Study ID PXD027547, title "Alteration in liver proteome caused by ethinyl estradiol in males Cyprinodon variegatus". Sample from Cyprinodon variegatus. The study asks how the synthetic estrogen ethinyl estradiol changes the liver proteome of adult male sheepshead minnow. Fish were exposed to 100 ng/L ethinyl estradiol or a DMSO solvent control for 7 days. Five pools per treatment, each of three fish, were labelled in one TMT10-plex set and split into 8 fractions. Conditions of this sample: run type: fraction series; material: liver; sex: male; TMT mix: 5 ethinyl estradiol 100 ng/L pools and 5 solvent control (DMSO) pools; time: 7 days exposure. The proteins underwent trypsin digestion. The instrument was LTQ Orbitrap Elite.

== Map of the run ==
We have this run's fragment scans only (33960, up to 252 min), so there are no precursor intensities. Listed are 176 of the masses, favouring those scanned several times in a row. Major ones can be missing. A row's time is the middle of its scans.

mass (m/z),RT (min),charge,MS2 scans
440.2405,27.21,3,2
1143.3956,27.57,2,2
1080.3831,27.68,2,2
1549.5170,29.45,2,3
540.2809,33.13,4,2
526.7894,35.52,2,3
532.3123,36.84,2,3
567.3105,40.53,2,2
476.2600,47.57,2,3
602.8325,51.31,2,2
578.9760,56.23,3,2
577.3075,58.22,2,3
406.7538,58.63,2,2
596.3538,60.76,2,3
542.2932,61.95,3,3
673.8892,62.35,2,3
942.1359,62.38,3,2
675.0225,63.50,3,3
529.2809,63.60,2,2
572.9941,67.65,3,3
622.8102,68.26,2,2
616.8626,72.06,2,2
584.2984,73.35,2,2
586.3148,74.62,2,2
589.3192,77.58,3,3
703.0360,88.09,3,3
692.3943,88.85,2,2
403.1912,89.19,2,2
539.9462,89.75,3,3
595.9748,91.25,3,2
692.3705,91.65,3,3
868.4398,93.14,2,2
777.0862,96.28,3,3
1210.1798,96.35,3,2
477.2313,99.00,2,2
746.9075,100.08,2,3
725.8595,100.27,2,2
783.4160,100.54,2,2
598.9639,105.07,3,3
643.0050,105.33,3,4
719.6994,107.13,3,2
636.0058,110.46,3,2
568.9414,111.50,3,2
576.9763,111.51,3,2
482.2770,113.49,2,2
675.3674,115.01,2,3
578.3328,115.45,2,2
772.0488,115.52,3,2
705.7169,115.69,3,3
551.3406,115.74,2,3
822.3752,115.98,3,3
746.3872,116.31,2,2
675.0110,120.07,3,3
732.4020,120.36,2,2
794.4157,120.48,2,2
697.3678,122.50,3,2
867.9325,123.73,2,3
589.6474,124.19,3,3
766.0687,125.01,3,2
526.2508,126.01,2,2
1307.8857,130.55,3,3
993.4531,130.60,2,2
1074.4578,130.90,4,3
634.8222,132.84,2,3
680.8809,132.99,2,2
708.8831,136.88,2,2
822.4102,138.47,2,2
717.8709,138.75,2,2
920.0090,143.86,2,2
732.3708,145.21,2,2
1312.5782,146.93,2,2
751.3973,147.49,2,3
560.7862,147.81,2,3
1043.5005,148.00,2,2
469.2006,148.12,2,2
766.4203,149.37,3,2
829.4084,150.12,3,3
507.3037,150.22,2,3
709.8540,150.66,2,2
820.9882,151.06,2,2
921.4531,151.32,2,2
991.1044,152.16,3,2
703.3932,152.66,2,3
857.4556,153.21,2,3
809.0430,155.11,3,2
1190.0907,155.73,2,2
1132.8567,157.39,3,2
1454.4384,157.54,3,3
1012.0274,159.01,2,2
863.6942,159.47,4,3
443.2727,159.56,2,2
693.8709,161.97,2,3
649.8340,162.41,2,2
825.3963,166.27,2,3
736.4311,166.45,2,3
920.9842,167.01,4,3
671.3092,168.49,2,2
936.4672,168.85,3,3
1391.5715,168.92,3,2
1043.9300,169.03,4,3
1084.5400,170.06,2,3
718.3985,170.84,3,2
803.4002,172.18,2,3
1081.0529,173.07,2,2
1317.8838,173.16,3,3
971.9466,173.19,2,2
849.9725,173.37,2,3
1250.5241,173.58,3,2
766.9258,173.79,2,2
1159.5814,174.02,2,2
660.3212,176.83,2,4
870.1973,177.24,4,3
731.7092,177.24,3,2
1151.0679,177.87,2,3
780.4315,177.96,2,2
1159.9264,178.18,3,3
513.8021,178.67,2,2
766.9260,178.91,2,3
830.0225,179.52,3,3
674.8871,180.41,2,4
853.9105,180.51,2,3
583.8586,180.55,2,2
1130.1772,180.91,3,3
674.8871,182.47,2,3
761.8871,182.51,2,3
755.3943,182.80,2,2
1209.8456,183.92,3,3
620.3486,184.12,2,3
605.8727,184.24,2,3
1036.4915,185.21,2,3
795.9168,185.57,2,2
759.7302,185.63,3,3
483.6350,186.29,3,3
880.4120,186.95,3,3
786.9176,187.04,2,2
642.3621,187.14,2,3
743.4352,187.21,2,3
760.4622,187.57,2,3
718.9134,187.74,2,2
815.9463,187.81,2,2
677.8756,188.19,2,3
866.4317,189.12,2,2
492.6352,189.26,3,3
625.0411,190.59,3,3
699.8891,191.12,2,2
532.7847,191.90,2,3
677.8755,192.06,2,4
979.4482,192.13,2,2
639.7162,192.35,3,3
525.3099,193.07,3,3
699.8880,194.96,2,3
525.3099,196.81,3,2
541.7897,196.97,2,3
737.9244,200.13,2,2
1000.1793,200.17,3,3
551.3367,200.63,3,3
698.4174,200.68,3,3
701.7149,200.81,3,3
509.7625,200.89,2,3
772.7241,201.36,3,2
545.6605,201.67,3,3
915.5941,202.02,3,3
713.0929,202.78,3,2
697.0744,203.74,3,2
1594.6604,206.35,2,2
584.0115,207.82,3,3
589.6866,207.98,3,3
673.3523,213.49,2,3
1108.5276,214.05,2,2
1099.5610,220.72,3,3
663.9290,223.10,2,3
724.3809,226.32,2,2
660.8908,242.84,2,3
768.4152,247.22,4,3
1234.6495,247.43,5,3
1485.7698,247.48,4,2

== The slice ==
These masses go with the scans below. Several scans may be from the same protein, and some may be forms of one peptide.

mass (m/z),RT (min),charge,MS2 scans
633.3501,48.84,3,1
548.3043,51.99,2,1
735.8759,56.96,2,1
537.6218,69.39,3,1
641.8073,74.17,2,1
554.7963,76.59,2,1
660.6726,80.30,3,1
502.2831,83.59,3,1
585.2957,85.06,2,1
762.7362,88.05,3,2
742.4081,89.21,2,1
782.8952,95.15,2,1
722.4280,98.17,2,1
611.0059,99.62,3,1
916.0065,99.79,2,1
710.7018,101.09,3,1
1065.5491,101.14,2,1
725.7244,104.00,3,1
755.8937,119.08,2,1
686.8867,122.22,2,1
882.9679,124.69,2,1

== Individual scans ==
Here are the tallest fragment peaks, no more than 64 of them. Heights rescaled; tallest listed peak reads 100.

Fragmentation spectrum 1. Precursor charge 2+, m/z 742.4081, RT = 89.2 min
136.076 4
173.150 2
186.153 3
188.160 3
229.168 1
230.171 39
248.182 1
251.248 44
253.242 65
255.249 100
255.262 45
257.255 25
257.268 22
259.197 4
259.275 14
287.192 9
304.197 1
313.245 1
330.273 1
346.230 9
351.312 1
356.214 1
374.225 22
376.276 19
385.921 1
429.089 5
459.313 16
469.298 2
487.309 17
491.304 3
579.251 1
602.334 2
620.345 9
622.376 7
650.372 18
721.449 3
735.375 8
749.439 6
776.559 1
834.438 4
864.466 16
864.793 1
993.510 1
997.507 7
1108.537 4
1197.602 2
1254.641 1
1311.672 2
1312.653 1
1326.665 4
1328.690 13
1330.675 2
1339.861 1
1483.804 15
Fragment ions:
| m/z | ion |
|---|---|
| 376.276 | y1 |
| 491.304 | y2 |
| 620.345 | y3 |
| 735.375 | y4 |
| 834.438 | y5 |
| 997.507 | y6 |
| 287.192 | b1 |
| 374.225 | b2 |
| 487.309 | b3 |
| 650.372 | b4 |
| 749.439 | b5 |
| 864.466 | b6 |
| 993.510 | b7 |
| 1108.537 | b8 |
| 602.334 | y3-H2O |
| 356.214 | b2-H2O |
| 469.298 | b3-H2O |
| 259.197 | a1 |
| 346.230 | a2 |
| 459.313 | a3 |
| 622.376 | a4 |
| 721.449 | a5 |
| 1483.804 | precursor |
| 136.076 | Y immonium |
| 230.171 | cleaved tag |
Candidate: (+229.16)-GSIYVDEDK(+229.16) - 99%
Protein: Prostamide/prostaglandin F synthase (A0A3Q2E1X1)

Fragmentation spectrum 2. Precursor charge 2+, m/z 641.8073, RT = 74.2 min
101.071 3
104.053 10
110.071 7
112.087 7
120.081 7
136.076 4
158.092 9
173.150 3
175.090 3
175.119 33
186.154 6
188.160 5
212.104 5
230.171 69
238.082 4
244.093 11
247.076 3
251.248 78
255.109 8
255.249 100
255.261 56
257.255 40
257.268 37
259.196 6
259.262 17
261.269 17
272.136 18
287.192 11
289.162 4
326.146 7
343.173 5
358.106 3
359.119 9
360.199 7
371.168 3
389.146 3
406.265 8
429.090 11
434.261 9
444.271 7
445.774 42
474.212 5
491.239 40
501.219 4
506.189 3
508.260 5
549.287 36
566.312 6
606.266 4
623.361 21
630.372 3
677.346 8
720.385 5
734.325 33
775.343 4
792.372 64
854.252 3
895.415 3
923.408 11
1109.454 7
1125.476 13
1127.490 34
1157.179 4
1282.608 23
Fragment ions:
| m/z | ion |
|---|---|
| 175.119 | y1 |
| 289.162 | y2 |
| 360.199 | y3 |
| 491.239 | y4 |
| 606.266 | y5 |
| 734.325 | y6 |
| 287.192 | b1 |
| 434.261 | b2 |
| 549.287 | b3 |
| 677.346 | b4 |
| 792.372 | b5 |
| 923.408 | b6 |
| 158.092 | y1-NH3 |
| 272.136 | y2-NH3 |
| 343.173 | y3-NH3 |
| 474.212 | y4-NH3 |
| 775.343 | b5-NH3 |
| 259.196 | a1 |
| 406.265 | a2 |
| 895.415 | a6 |
| 1282.608 | precursor |
| 359.119 | int(DQD) |
| 506.189 | int(FDQD) |
| 101.071 | Q immonium |
| 104.053 | M immonium |
| 112.087 | R-NH3 immonium |
| 120.081 | F immonium |
| 230.171 | cleaved tag |
Candidate: (+229.16)-GFDQDMANR - 99%
Protein: thioredoxin-disulfide reductase (NADPH) (A0A3Q2C8C1)

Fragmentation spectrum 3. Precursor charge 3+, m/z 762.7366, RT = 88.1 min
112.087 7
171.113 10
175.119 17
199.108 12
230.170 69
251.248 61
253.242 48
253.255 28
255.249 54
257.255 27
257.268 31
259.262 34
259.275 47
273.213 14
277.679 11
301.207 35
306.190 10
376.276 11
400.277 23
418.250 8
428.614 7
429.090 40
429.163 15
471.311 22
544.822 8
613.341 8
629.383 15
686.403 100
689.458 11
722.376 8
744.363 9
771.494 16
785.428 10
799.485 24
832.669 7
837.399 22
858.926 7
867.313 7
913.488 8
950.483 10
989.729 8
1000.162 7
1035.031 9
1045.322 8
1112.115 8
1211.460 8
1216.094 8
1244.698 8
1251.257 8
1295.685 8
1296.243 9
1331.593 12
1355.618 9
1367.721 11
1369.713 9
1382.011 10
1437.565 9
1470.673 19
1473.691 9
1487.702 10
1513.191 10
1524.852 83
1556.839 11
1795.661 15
Fragment ions:
| m/z | ion |
|---|---|
| 175.119 | y1 |
| 1487.702 | y13 |
| 744.363 | y13 2+ |
| 301.207 | b1 |
| 400.277 | b2 |
| 471.311 | b3 |
| 629.383 | b5 |
| 686.403 | b6 |
| 799.485 | b7 |
| 613.341 | y5-NH3 |
| 785.428 | y7-NH3 |
| 913.488 | y8-NH3 |
| 1470.673 | y13-NH3 |
| 273.213 | a1 |
| 771.494 | a7 |
| 429.163 | int(PTDD) |
| 112.087 | R-NH3 immonium |
| 230.170 | cleaved tag |
Candidate: (+229.16)-AVATGGIPTDDEQATGLERR - 90%
Protein: Cytochrome c oxidase subunit 5B, mitochondrial (A0A3Q2CEI9)

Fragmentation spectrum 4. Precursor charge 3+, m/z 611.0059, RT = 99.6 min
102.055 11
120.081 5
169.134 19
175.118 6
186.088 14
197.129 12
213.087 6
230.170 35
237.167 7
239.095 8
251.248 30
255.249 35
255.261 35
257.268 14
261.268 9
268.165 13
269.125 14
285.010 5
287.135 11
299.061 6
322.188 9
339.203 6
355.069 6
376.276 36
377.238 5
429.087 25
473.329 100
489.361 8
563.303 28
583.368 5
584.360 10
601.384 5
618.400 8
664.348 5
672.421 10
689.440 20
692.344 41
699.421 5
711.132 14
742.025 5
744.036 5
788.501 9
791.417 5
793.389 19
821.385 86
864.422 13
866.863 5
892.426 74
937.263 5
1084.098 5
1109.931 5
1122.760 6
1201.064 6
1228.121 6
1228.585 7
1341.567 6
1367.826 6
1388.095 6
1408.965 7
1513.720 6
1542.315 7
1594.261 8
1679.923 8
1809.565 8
Fragment ions:
| m/z | ion |
|---|---|
| 376.276 | y1 |
| 473.329 | y2 |
| 237.167 | y2 2+ |
| 601.384 | y3 |
| 672.421 | y4 |
| 377.238 | b1 |
| 563.303 | b3 |
| 692.344 | b4 |
| 821.385 | b5 |
| 892.426 | b6 |
| 584.360 | y3-NH3 |
| 664.348 | a4 |
| 793.389 | a5 |
| 864.422 | a6 |
| 169.134 | int(PV-CO) |
| 197.129 | int(PV) |
| 268.165 | int(APV) |
| 339.203 | int(APVA) |
| 102.055 | E immonium |
| 120.081 | F immonium |
| 230.170 | cleaved tag |
Candidate: (+229.16)-FADEEAPVAAQPK(+229.16) - 99%
Protein: Dolichyl-diphosphooligosaccharide--protein glycosyltransferase subunit 2 (A0A3Q2C847)

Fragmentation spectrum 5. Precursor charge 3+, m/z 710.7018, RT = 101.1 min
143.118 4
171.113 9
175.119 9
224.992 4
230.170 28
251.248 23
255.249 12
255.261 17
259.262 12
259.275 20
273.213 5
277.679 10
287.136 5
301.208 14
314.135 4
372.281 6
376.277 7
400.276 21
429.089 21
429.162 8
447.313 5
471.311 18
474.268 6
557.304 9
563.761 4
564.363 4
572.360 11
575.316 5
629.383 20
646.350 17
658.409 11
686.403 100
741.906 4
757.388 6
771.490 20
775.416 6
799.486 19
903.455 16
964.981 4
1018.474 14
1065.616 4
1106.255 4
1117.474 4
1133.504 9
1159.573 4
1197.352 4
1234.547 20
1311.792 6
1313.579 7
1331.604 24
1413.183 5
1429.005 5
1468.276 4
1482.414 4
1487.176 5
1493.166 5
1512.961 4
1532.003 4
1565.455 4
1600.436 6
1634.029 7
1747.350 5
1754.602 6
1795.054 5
Compared with scan 3, this peptide measures about 156.10 Da lighter. Shared peaks include scan 3's b1, b2, b3, b5, b6, b7 and y1. Moved by the same mass: scan 3's y13 to 1331.604 (y12 here).
Fragment ions:
| m/z | ion |
|---|---|
| 175.119 | y1 |
| 474.268 | y4 |
| 575.316 | y5 |
| 646.350 | y6 |
| 903.455 | y8 |
| 1018.474 | y9 |
| 1133.504 | y10 |
| 1234.547 | y11 |
| 1331.604 | y12 |
| 301.208 | b1 |
| 400.276 | b2 |
| 471.311 | b3 |
| 572.360 | b4 |
| 629.383 | b5 |
| 686.403 | b6 |
| 799.486 | b7 |
| 287.136 | y2-NH3 |
| 557.304 | y5-H2O |
| 757.388 | y7-NH3 |
| 1313.579 | y12-H2O |
| 273.213 | a1 |
| 372.281 | a2 |
| 658.409 | a6 |
| 771.490 | a7 |
| 143.118 | int(VA-CO) |
| 171.113 | int(VA) |
| 314.135 | int(PTD) |
| 429.162 | int(PTDD) |
| 230.170 | cleaved tag |
Candidate: (+229.16)-AVATGGIPTDDEQATGLER - 99%
Protein: Cytochrome c oxidase subunit 5B, mitochondrial (A0A3Q2CEI9)

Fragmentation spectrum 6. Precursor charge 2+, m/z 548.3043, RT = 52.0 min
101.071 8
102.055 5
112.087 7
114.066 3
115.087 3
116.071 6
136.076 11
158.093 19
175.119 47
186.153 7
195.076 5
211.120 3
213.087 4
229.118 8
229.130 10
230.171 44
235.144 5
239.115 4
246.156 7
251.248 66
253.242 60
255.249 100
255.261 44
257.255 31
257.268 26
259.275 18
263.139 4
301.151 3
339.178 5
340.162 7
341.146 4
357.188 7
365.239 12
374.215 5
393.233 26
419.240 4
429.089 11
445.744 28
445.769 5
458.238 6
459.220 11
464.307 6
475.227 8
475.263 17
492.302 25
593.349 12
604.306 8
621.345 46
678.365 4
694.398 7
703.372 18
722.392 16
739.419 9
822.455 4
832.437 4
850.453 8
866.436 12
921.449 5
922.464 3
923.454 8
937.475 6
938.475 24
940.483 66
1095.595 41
Fragment ions:
| m/z | ion |
|---|---|
| 175.119 | y1 |
| 246.156 | y2 |
| 374.215 | y3 |
| 475.263 | y4 |
| 604.306 | y5 |
| 703.372 | y6 |
| 393.233 | b1 |
| 492.302 | b2 |
| 621.345 | b3 |
| 722.392 | b4 |
| 850.453 | b5 |
| 158.093 | y1-NH3 |
| 229.130 | y2-NH3 |
| 357.188 | y3-NH3 |
| 458.238 | y4-NH3 |
| 832.437 | b5-H2O |
| 365.239 | a1 |
| 464.307 | a2 |
| 593.349 | a3 |
| 694.398 | a4 |
| 822.455 | a5 |
| 1095.595 | precursor |
| 301.151 | int(TQA) |
| 101.071 | Q immonium |
| 102.055 | E immonium |
| 112.087 | R-NH3 immonium |
| 136.076 | Y immonium |
| 230.171 | cleaved tag |
Candidate: (+229.16)-YVETQAR - 99%
Protein: Eukaryotic translation initiation factor 3 subunit K (EIF3K, A0A3Q2EEI8)

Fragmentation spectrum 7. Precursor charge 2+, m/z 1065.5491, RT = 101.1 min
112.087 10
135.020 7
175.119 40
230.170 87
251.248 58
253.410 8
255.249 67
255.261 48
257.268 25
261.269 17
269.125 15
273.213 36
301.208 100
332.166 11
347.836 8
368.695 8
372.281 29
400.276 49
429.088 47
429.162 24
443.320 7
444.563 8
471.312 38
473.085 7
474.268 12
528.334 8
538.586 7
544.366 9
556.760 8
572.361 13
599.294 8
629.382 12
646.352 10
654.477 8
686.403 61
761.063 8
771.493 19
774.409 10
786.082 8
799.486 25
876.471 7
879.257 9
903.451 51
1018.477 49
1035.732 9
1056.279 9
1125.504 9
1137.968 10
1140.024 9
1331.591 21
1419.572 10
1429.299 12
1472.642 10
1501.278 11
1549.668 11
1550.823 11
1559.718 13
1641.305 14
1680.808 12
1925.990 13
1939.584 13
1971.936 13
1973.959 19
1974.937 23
The same neutral mass as scan 5, in a different charge state and at about the same time. The peaks in common include scan 5's b5, b6, b7, y1, y4, y6, y8 and y9.
Fragment ions:
| m/z | ion |
|---|---|
| 175.119 | y1 |
| 474.268 | y4 |
| 646.352 | y6 |
| 774.409 | y7 |
| 903.451 | y8 |
| 1018.477 | y9 |
| 301.208 | b1 |
| 400.276 | b2 |
| 471.312 | b3 |
| 572.361 | b4 |
| 629.382 | b5 |
| 686.403 | b6 |
| 799.486 | b7 |
| 273.213 | a1 |
| 372.281 | a2 |
| 443.320 | a3 |
| 544.366 | a4 |
| 771.493 | a7 |
| 429.162 | int(PTDD) |
| 112.087 | R-NH3 immonium |
| 230.170 | cleaved tag |
Candidate: (+229.16)-AVATGGIPTDDEQATGLER - 99%
Protein: Cytochrome c oxidase subunit 5B, mitochondrial (A0A3Q2CEI9)

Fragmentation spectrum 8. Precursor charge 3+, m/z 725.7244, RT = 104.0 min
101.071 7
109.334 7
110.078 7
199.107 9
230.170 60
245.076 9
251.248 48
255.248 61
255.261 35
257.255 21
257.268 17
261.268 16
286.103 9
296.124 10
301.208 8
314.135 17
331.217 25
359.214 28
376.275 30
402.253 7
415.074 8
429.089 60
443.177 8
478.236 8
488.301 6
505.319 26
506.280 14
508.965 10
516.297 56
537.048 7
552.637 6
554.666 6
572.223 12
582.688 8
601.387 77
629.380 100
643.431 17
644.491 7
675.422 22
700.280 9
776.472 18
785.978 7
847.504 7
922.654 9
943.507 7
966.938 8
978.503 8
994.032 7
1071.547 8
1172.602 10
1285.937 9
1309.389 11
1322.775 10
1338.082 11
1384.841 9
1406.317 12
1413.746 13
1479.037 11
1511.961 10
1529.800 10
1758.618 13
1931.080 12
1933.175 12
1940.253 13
Fragment ions:
| m/z | ion |
|---|---|
| 376.275 | y1 |
| 505.319 | y2 |
| 675.422 | y4 |
| 776.472 | y5 |
| 847.504 | y6 |
| 301.208 | b1 |
| 402.253 | b2 |
| 516.297 | b4 |
| 629.380 | b5 |
| 1071.547 | b9 |
| 488.301 | a4 |
| 601.387 | a5 |
| 296.124 | int(PTD-H2O) |
| 314.135 | int(PTD) |
| 443.177 | int(PTDE) |
| 572.223 | int(PTDEE) |
| 700.280 | int(PTDEEQ) |
| 101.071 | Q immonium |
| 230.170 | cleaved tag |
Candidate: (+229.16)-ATGGIPTDEEQATGLEK(+229.16) - 99%
Protein: a variant or close relative of Cytochrome c oxidase subunit 5B, mitochondrial (A0A3Q2CEI9)

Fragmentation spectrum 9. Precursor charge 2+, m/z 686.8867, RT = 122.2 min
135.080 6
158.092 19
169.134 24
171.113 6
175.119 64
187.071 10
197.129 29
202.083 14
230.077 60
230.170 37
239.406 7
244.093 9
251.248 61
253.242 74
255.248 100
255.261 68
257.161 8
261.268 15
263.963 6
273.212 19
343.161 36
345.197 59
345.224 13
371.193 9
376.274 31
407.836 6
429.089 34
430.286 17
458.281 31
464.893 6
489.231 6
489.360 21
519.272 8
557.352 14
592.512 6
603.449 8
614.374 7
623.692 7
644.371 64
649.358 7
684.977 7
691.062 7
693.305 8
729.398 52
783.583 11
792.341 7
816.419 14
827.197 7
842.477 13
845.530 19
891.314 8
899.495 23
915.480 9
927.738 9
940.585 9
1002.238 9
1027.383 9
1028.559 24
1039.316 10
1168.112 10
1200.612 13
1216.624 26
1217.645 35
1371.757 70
Fragment ions:
| m/z | ion |
|---|---|
| 175.119 | y1 |
| 345.224 | y3 |
| 644.371 | y6 |
| 816.419 | y8 |
| 915.480 | y9 |
| 345.197 | b1 |
| 458.281 | b2 |
| 557.352 | b3 |
| 614.374 | b4 |
| 729.398 | b5 |
| 842.477 | b6 |
| 899.495 | b7 |
| 1028.559 | b8 |
| 158.092 | y1-NH3 |
| 257.161 | y2-NH3 |
| 371.193 | y7-H2O 2+ |
| 430.286 | a2 |
| 343.161 | int(GDLG) |
| 230.170 | cleaved tag |
Candidate: (+229.16)-DLVGDLGEAVR - 99%
Protein: Alpha-L-fucosidase (A0A3Q2D1D6)

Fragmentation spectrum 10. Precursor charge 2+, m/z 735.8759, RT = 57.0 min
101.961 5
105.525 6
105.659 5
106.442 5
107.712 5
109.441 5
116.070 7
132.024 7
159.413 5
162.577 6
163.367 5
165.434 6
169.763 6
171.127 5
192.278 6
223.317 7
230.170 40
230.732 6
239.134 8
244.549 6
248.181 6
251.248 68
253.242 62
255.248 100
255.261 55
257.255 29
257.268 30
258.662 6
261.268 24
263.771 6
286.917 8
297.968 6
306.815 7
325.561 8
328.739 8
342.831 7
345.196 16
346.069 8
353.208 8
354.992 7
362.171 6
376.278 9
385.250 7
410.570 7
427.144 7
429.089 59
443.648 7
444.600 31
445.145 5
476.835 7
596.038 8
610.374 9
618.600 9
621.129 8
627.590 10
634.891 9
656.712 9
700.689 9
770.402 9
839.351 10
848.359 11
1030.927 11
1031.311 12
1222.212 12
Fragment ions:
| m/z | ion |
|---|---|
| 376.278 | y1 |
| 610.374 | y3 |
| 770.402 | y4 |
| 345.196 | b1 |
| 230.170 | cleaved tag |
Candidate: (+229.16)-DNNQC(+57.02)YAK(+229.16) - 90%
Protein: thioredoxin-disulfide reductase (NADPH) (A0A3Q2C8C1)

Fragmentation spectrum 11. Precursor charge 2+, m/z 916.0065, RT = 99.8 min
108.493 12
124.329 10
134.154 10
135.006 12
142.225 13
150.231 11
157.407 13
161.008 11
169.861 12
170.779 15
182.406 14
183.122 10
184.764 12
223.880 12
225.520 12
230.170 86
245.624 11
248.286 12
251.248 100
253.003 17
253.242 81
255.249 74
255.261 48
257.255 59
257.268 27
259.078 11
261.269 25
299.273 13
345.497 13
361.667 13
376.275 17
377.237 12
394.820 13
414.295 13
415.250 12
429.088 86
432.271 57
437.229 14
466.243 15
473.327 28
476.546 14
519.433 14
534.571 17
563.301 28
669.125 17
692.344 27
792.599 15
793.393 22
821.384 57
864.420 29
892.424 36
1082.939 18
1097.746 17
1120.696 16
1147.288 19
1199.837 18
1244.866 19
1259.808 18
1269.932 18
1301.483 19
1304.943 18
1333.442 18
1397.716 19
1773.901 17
Same neutral mass as scan 4, at another charge and at about the same time. Shared peaks include that scan's b1, b3, b4, b5, b6, y1 and y2.
Fragment ions:
| m/z | ion |
|---|---|
| 376.275 | y1 |
| 473.327 | y2 |
| 377.237 | b1 |
| 563.301 | b3 |
| 692.344 | b4 |
| 821.384 | b5 |
| 892.424 | b6 |
| 793.393 | a5 |
| 230.170 | cleaved tag |
Candidate: (+229.16)-FADEEAPVAAQPK(+229.16) - 90%
Protein: Dolichyl-diphosphooligosaccharide--protein glycosyltransferase subunit 2 (A0A3Q2C847)

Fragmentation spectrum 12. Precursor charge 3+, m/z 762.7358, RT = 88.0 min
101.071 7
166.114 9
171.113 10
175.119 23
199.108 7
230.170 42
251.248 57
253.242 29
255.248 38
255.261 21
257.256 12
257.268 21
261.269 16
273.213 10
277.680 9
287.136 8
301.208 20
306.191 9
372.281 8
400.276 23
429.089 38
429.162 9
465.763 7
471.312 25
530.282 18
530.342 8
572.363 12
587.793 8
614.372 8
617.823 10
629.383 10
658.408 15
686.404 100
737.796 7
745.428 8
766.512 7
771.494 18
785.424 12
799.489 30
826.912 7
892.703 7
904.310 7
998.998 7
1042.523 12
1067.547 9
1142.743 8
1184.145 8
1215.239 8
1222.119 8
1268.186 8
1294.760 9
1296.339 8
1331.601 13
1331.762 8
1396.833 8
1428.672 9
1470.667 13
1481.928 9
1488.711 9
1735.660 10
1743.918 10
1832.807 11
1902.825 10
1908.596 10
The same precursor as scan 3 and at about the same time. The peaks in common include scan 3's b1, b2, b3, b5, b6, b7 and y1.
Fragment ions:
| m/z | ion |
|---|---|
| 175.119 | y1 |
| 166.114 | y2 2+ |
| 465.763 | y8 2+ |
| 530.282 | y9 2+ |
| 587.793 | y10 2+ |
| 301.208 | b1 |
| 400.276 | b2 |
| 471.312 | b3 |
| 572.363 | b4 |
| 629.383 | b5 |
| 686.404 | b6 |
| 799.489 | b7 |
| 785.424 | y7-NH3 |
| 1042.523 | y9-NH3 |
| 273.213 | a1 |
| 372.281 | a2 |
| 658.408 | a6 |
| 771.494 | a7 |
| 287.136 | int(ATGG) |
| 429.162 | int(PTDD) |
| 101.071 | Q immonium |
| 230.170 | cleaved tag |
Candidate: (+229.16)-AVATGGIPTDDEQATGLERR - 99%
Protein: Cytochrome c oxidase subunit 5B, mitochondrial (A0A3Q2CEI9)

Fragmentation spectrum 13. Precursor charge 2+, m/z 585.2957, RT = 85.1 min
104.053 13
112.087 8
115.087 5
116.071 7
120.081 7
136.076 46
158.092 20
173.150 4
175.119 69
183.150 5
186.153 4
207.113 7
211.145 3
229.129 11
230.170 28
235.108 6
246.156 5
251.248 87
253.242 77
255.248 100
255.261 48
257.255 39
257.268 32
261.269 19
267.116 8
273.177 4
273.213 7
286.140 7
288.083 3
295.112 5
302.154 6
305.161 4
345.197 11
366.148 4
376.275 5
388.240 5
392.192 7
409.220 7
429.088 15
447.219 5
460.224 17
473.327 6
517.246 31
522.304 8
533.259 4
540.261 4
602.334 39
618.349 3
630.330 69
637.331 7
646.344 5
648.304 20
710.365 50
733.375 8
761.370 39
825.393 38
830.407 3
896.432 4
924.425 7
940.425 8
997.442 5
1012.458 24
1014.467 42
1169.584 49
Fragment ions:
| m/z | ion |
|---|---|
| 175.119 | y1 |
| 246.156 | y2 |
| 409.220 | y3 |
| 540.261 | y4 |
| 710.365 | y6 |
| 825.393 | y7 |
| 345.197 | b1 |
| 460.224 | b2 |
| 517.246 | b3 |
| 630.330 | b4 |
| 761.370 | b5 |
| 158.092 | y1-NH3 |
| 229.129 | y2-NH3 |
| 392.192 | y3-NH3 |
| 602.334 | a4 |
| 733.375 | a5 |
| 1169.584 | precursor |
| 286.140 | int(DGL) |
| 302.154 | int(GLM) |
| 366.148 | int(MYA) |
| 104.053 | M immonium |
| 112.087 | R-NH3 immonium |
| 136.076 | Y immonium |
| 230.170 | cleaved tag |
Candidate: (+229.16)-DDGLMYAR - 99%
Protein: Neutral cholesterol ester hydrolase 1 (A0A3Q2DBA8)

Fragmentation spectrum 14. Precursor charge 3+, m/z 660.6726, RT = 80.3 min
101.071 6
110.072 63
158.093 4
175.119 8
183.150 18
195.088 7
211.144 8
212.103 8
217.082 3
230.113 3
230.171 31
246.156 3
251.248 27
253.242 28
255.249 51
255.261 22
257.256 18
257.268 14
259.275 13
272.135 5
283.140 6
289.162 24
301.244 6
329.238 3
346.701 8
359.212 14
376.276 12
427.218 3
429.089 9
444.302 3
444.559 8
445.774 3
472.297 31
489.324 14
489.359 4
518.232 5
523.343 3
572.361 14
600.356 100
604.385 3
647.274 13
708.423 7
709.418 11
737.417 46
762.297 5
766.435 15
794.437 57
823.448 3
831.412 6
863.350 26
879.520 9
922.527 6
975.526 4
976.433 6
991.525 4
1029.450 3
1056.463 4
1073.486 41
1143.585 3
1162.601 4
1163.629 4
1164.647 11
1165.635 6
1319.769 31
Fragment ions:
| m/z | ion |
|---|---|
| 175.119 | y1 |
| 289.162 | y2 |
| 518.232 | y4 |
| 647.274 | y5 |
| 762.297 | y6 |
| 863.350 | y7 |
| 976.433 | y8 |
| 1073.486 | y9 |
| 359.212 | b1 |
| 472.297 | b2 |
| 600.356 | b3 |
| 737.417 | b4 |
| 794.437 | b5 |
| 158.093 | y1-NH3 |
| 272.135 | y2-NH3 |
| 1056.463 | y9-NH3 |
| 444.302 | a2 |
| 572.361 | a3 |
| 709.418 | a4 |
| 183.150 | int(IP-CO) |
| 195.088 | int(HG) |
| 211.144 | int(IP) |
| 217.082 | int(TD) |
| 427.218 | int(PITD) |
| 101.071 | Q immonium |
| 110.072 | H immonium |
| 230.171 | cleaved tag |
Candidate: (+229.16)-ELQHGIPITDENDNR - 99%
Protein: Sidoreflexin (A0A3Q2D955)

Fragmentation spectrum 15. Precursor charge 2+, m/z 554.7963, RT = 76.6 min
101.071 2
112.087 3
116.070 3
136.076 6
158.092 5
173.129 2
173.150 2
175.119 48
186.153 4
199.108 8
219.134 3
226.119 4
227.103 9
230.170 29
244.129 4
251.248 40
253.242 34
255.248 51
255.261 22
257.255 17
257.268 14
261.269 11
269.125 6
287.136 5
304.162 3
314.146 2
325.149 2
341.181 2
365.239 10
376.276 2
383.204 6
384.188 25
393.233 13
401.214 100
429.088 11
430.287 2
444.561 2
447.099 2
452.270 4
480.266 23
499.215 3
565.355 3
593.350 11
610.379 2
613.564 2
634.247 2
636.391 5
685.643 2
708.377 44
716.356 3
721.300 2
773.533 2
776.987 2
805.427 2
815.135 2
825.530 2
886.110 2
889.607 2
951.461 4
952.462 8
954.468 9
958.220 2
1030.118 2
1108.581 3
Fragment ions:
| m/z | ion |
|---|---|
| 175.119 | y1 |
| 304.162 | y2 |
| 401.214 | y3 |
| 716.356 | y6 |
| 393.233 | b1 |
| 480.266 | b2 |
| 593.350 | b3 |
| 708.377 | b4 |
| 805.427 | b5 |
| 158.092 | y1-NH3 |
| 287.136 | y2-NH3 |
| 383.204 | y3-H2O |
| 384.188 | y3-NH3 |
| 499.215 | y4-NH3 |
| 365.239 | a1 |
| 452.270 | a2 |
| 565.355 | a3 |
| 1108.581 | precursor |
| 199.108 | int(PE-CO) |
| 227.103 | int(PE) |
| 112.087 | R-NH3 immonium |
| 136.076 | Y immonium |
| 230.170 | cleaved tag |
Candidate: (+229.16)-YSIDPER - 99%
Protein: Neutral cholesterol ester hydrolase 1 (A0A3Q2DBA8)

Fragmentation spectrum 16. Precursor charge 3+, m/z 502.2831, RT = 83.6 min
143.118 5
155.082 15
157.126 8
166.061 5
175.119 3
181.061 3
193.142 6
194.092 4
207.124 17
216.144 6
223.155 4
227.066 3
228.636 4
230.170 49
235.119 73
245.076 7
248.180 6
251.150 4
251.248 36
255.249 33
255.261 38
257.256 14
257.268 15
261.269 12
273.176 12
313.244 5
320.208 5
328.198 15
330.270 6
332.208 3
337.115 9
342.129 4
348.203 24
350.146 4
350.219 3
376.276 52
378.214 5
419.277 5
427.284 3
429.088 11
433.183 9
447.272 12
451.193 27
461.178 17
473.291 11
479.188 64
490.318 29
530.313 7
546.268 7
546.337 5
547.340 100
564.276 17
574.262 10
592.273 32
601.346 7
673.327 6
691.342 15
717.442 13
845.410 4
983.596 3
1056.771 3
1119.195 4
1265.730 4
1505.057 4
Fragment ions:
| m/z | ion |
|---|---|
| 376.276 | y1 |
| 490.318 | y2 |
| 547.340 | y3 |
| 717.442 | y5 |
| 245.076 | b2 |
| 342.129 | b3 |
| 479.188 | b4 |
| 592.273 | b5 |
| 691.342 | b6 |
| 845.410 | b8 |
| 473.291 | y2-NH3 |
| 530.313 | y3-NH3 |
| 227.066 | b2-H2O |
| 461.178 | b4-H2O |
| 574.262 | b5-H2O |
| 673.327 | b6-H2O |
| 451.193 | a4 |
| 564.276 | a5 |
| 348.203 | int(PHI) |
| 350.146 | int(DPH) |
| 350.219 | int(HIV) |
| 447.272 | int(PHIV) |
| 601.346 | int(PHIVPG) |
| 230.170 | cleaved tag |
Candidate: EDPHIVPGIGNK(+229.16) - 99%
Protein: Cytochrome c oxidase subunit 5B, mitochondrial (A0A3Q2CEI9)

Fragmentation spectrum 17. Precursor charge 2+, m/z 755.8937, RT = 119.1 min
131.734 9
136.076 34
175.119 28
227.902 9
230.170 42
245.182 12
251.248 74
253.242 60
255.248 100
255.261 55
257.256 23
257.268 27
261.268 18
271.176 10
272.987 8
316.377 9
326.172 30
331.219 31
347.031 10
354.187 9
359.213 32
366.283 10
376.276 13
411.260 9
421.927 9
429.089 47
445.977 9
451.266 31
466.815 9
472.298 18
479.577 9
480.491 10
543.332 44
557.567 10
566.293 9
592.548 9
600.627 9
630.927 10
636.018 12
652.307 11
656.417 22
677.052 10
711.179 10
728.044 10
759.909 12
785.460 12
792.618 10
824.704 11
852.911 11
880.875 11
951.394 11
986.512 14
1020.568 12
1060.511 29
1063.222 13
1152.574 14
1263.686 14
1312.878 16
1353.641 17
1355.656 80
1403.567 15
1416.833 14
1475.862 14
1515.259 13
Fragment ions:
| m/z | ion |
|---|---|
| 175.119 | y1 |
| 451.266 | y3 |
| 566.293 | y4 |
| 1152.574 | y9 |
| 359.213 | b1 |
| 472.298 | b2 |
| 543.332 | b3 |
| 656.417 | b4 |
| 785.460 | b5 |
| 1060.511 | b7 |
| 271.176 | y2-NH3 |
| 331.219 | a1 |
| 136.076 | Y immonium |
| 230.170 | cleaved tag |
Candidate: (+229.16)-ELALEC(+57.02)DYIR - 99%
Protein: Atypical kinase COQ8A, mitochondrial (COQ8A, A0A3Q2D5K9)

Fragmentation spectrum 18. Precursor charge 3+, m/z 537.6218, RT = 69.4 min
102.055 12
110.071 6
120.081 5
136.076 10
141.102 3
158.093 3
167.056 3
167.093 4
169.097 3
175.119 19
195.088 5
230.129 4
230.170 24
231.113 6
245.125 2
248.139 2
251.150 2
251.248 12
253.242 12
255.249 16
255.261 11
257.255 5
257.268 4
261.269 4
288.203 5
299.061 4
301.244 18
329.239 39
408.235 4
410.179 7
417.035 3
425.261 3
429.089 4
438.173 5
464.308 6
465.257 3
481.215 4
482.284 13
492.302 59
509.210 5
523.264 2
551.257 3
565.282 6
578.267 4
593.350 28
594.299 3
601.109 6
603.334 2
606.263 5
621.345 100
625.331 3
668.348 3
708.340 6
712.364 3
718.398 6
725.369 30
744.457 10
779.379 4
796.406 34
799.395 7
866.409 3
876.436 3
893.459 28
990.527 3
Fragment ions:
| m/z | ion |
|---|---|
| 175.119 | y1 |
| 288.203 | y2 |
| 425.261 | y3 |
| 482.284 | y4 |
| 668.348 | y6 |
| 725.369 | y7 |
| 796.406 | y8 |
| 893.459 | y9 |
| 329.239 | b1 |
| 492.302 | b2 |
| 621.345 | b3 |
| 718.398 | b4 |
| 158.093 | y1-NH3 |
| 408.235 | y3-NH3 |
| 465.257 | y4-NH3 |
| 594.299 | y5-NH3 |
| 708.340 | y7-NH3 |
| 779.379 | y8-NH3 |
| 876.436 | y9-NH3 |
| 603.334 | b3-H2O |
| 301.244 | a1 |
| 464.308 | a2 |
| 593.350 | a3 |
| 141.102 | int(PA-CO) |
| 167.093 | int(GH-CO) |
| 169.097 | int(PA) |
| 195.088 | int(GH) |
| 251.150 | int(HL) |
| 102.055 | E immonium |
| 110.071 | H immonium |
| 136.076 | Y immonium |
| 230.170 | cleaved tag |
Candidate: (+229.16)-VYEPPAGGEGHLR - 99%
Protein: Neutral cholesterol ester hydrolase 1 (A0A3Q2DBA8)

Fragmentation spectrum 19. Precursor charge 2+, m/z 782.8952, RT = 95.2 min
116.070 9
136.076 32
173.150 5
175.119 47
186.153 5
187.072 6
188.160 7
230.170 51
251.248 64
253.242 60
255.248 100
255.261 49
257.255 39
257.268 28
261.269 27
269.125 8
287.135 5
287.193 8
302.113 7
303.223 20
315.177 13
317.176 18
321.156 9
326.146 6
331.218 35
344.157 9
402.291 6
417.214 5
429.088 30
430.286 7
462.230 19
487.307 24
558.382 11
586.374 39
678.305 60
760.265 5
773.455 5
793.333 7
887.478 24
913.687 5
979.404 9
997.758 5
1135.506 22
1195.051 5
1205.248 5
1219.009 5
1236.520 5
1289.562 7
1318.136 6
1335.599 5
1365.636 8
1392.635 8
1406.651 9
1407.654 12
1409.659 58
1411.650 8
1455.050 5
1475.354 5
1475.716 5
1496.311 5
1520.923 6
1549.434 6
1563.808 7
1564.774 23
Fragment ions:
| m/z | ion |
|---|---|
| 175.119 | y1 |
| 462.230 | y4 |
| 678.305 | y6 |
| 793.333 | y7 |
| 979.404 | y8 |
| 1135.506 | y10 |
| 331.218 | b1 |
| 430.286 | b2 |
| 487.307 | b3 |
| 586.374 | b4 |
| 887.478 | b6 |
| 287.135 | y2-NH3 |
| 344.157 | y3-NH3 |
| 303.223 | a1 |
| 402.291 | a2 |
| 558.382 | a4 |
| 1564.774 | precursor |
| 230.170 | cleaved tag |
Candidate: (+229.16)-TVGVWDSETGER - 99%
Protein: U5 small nuclear ribonucleoprotein 40 kDa protein (A0A3Q2FLE7)

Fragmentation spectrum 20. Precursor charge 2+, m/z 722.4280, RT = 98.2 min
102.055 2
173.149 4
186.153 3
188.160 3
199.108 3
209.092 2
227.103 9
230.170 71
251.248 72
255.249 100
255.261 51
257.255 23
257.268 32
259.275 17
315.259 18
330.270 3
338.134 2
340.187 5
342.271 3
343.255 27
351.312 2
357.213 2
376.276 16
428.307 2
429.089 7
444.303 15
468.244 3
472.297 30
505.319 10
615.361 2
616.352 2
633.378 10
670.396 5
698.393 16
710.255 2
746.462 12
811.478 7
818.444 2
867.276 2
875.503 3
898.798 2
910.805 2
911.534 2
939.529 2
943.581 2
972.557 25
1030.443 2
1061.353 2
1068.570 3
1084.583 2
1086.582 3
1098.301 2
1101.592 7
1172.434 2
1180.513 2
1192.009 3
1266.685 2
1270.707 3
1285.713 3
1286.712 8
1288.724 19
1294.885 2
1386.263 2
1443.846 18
Fragment ions:
| m/z | ion |
|---|---|
| 376.276 | y1 |
| 505.319 | y2 |
| 633.378 | y3 |
| 746.462 | y4 |
| 875.503 | y5 |
| 972.557 | y6 |
| 1101.592 | y7 |
| 343.255 | b1 |
| 472.297 | b2 |
| 698.393 | b4 |
| 811.478 | b5 |
| 939.529 | b6 |
| 1068.570 | b7 |
| 615.361 | y3-H2O |
| 616.352 | y3-NH3 |
| 315.259 | a1 |
| 444.303 | a2 |
| 670.396 | a4 |
| 911.534 | a6 |
| 1443.846 | precursor |
| 340.187 | int(PEL) |
| 468.244 | int(PELQ) |
| 102.055 | E immonium |
| 230.170 | cleaved tag |
Candidate: (+229.16)-LEPELQEK(+229.16) - 99%
Protein: Sidoreflexin (A0A3Q2D955)

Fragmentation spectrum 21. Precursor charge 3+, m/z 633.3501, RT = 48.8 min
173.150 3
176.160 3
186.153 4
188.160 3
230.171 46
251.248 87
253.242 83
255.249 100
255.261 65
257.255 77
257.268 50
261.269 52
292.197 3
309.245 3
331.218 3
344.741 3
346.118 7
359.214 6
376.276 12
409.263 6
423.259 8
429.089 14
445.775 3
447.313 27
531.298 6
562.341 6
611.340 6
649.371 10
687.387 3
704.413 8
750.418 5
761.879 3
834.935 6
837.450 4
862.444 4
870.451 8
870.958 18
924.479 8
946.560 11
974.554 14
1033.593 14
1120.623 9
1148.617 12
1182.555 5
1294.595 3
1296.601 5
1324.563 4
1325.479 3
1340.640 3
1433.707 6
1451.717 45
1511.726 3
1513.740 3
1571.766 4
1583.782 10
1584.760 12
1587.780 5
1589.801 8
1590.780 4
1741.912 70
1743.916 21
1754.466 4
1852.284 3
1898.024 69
Fragment ions:
| m/z | ion |
|---|---|
| 376.276 | y1 |
| 447.313 | y2 |
| 562.341 | y3 |
| 649.371 | y4 |
| 750.418 | y5 |
| 837.450 | y6 |
| 924.479 | y7 |
| 1182.555 | y9 |
| 359.214 | b1 |
| 423.259 | b3 2+ |
| 974.554 | b4 |
| 531.298 | b5 2+ |
| 1148.617 | b6 |
| 1451.717 | b9 |
| 761.879 | b10 2+ |
| 1433.707 | b9-H2O |
| 331.218 | a1 |
| 946.560 | a4 |
| 1120.623 | a6 |
| 1898.024 | precursor |
| 230.171 | cleaved tag |
Candidate: (+229.16)-EK(+229.16)EESSTSDAK(+229.16) - 99%
Protein: ADP-ribosylation factor GTPase activating protein 3 (A0A3Q2FTC0)

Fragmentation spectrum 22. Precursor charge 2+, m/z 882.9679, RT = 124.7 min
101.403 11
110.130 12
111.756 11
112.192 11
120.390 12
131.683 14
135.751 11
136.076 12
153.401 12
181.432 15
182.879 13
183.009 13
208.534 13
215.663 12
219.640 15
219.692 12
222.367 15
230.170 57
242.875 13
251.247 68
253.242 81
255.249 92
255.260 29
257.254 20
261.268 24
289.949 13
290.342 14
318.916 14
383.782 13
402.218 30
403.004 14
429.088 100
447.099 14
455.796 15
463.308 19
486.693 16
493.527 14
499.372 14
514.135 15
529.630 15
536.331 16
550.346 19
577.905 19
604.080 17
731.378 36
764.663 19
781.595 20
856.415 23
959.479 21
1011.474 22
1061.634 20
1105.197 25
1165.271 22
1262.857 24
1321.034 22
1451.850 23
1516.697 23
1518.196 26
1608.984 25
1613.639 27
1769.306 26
Fragment ions:
| m/z | ion |
|---|---|
| 463.308 | y2 |
| 402.218 | b2 |
| 731.378 | b5 |
| 959.479 | b7 |
| 230.170 | cleaved tag |
Candidate: (+229.16)-GDLTDLDIDDSK(+229.16) - 45%
Protein: SERPINE1 mRNA binding protein 1a (A0A3Q2FRG1), if the peptide is right

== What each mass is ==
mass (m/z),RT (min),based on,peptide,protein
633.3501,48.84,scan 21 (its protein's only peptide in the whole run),(+229.16)-EK(+229.16)EESSTSDAK(+229.16),ADP-ribosylation factor GTPase activating protein 3 (A0A3Q2FTC0) (rests on one peptide)
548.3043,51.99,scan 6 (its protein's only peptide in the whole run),(+229.16)-YVETQAR,EIF3K (rests on one peptide)
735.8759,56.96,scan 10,(+229.16)-DNNQC(+57.02)YAK(+229.16),thioredoxin-disulfide reductase (NADPH) (A0A3Q2C8C1)
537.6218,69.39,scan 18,(+229.16)-VYEPPAGGEGHLR,Neutral cholesterol ester hydrolase 1 (A0A3Q2DBA8)
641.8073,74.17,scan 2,(+229.16)-GFDQDMANR,thioredoxin-disulfide reductase (NADPH) (A0A3Q2C8C1)
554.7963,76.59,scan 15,(+229.16)-YSIDPER,Neutral cholesterol ester hydrolase 1 (A0A3Q2DBA8)
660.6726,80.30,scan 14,(+229.16)-ELQHGIPITDENDNR,Sidoreflexin (A0A3Q2D955)
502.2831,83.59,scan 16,EDPHIVPGIGNK(+229.16),"Cytochrome c oxidase subunit 5B, mitochondrial (A0A3Q2CEI9)"
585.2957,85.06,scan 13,(+229.16)-DDGLMYAR,Neutral cholesterol ester hydrolase 1 (A0A3Q2DBA8)
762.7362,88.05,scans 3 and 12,(+229.16)-AVATGGIPTDDEQATGLERR,"Cytochrome c oxidase subunit 5B, mitochondrial (A0A3Q2CEI9)"
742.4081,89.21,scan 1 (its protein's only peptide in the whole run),(+229.16)-GSIYVDEDK(+229.16),Prostamide/prostaglandin F synthase (A0A3Q2E1X1) (rests on one peptide)
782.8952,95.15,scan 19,(+229.16)-TVGVWDSETGER,U5 small nuclear ribonucleoprotein 40 kDa protein (A0A3Q2FLE7)
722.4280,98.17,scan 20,(+229.16)-LEPELQEK(+229.16),Sidoreflexin (A0A3Q2D955)
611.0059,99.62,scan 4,(+229.16)-FADEEAPVAAQPK(+229.16),Dolichyl-diphosphooligosaccharide--protein glycosyltransferase subunit 2 (A0A3Q2C847)
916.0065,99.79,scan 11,(+229.16)-FADEEAPVAAQPK(+229.16),Dolichyl-diphosphooligosaccharide--protein glycosyltransferase subunit 2 (A0A3Q2C847)
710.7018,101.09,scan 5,(+229.16)-AVATGGIPTDDEQATGLER,"Cytochrome c oxidase subunit 5B, mitochondrial (A0A3Q2CEI9)"
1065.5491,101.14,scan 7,(+229.16)-AVATGGIPTDDEQATGLER,"Cytochrome c oxidase subunit 5B, mitochondrial (A0A3Q2CEI9)"
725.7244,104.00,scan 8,(+229.16)-ATGGIPTDEEQATGLEK(+229.16),"a variant or close relative of Cytochrome c oxidase subunit 5B, mitochondrial (A0A3Q2CEI9)"
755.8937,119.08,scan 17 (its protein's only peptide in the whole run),(+229.16)-ELALEC(+57.02)DYIR,COQ8A (rests on one peptide)
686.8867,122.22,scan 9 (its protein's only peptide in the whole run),(+229.16)-DLVGDLGEAVR,Alpha-L-fucosidase (A0A3Q2D1D6) (rests on one peptide)
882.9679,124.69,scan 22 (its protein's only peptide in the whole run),(+229.16)-GDLTDLDIDDSK(+229.16) (only a guess),"SERPINE1 mRNA binding protein 1a (A0A3Q2FRG1), if the peptide is right (rests on one peptide)"

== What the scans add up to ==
- Scans 2 and 10: 2 peptides of thioredoxin-disulfide reductase (NADPH) (A0A3Q2C8C1). These scans cover residues 330-338 and 520-527 of its 600 residues.
- Scans 3, 5, 7, 8, 12 and 16: 4 peptides of Cytochrome c oxidase subunit 5B, mitochondrial (A0A3Q2CEI9) or of its close relatives.
- Scans 13, 15 and 18: 3 peptides of Neutral cholesterol ester hydrolase 1 (A0A3Q2DBA8). These scans cover residues 104-116, 188-194 and 363-370 of its 419 residues.
- Scans 14 and 20: 2 peptides of Sidoreflexin (A0A3Q2D955). These scans cover residues 200-214 and 298-305 of its 322 residues.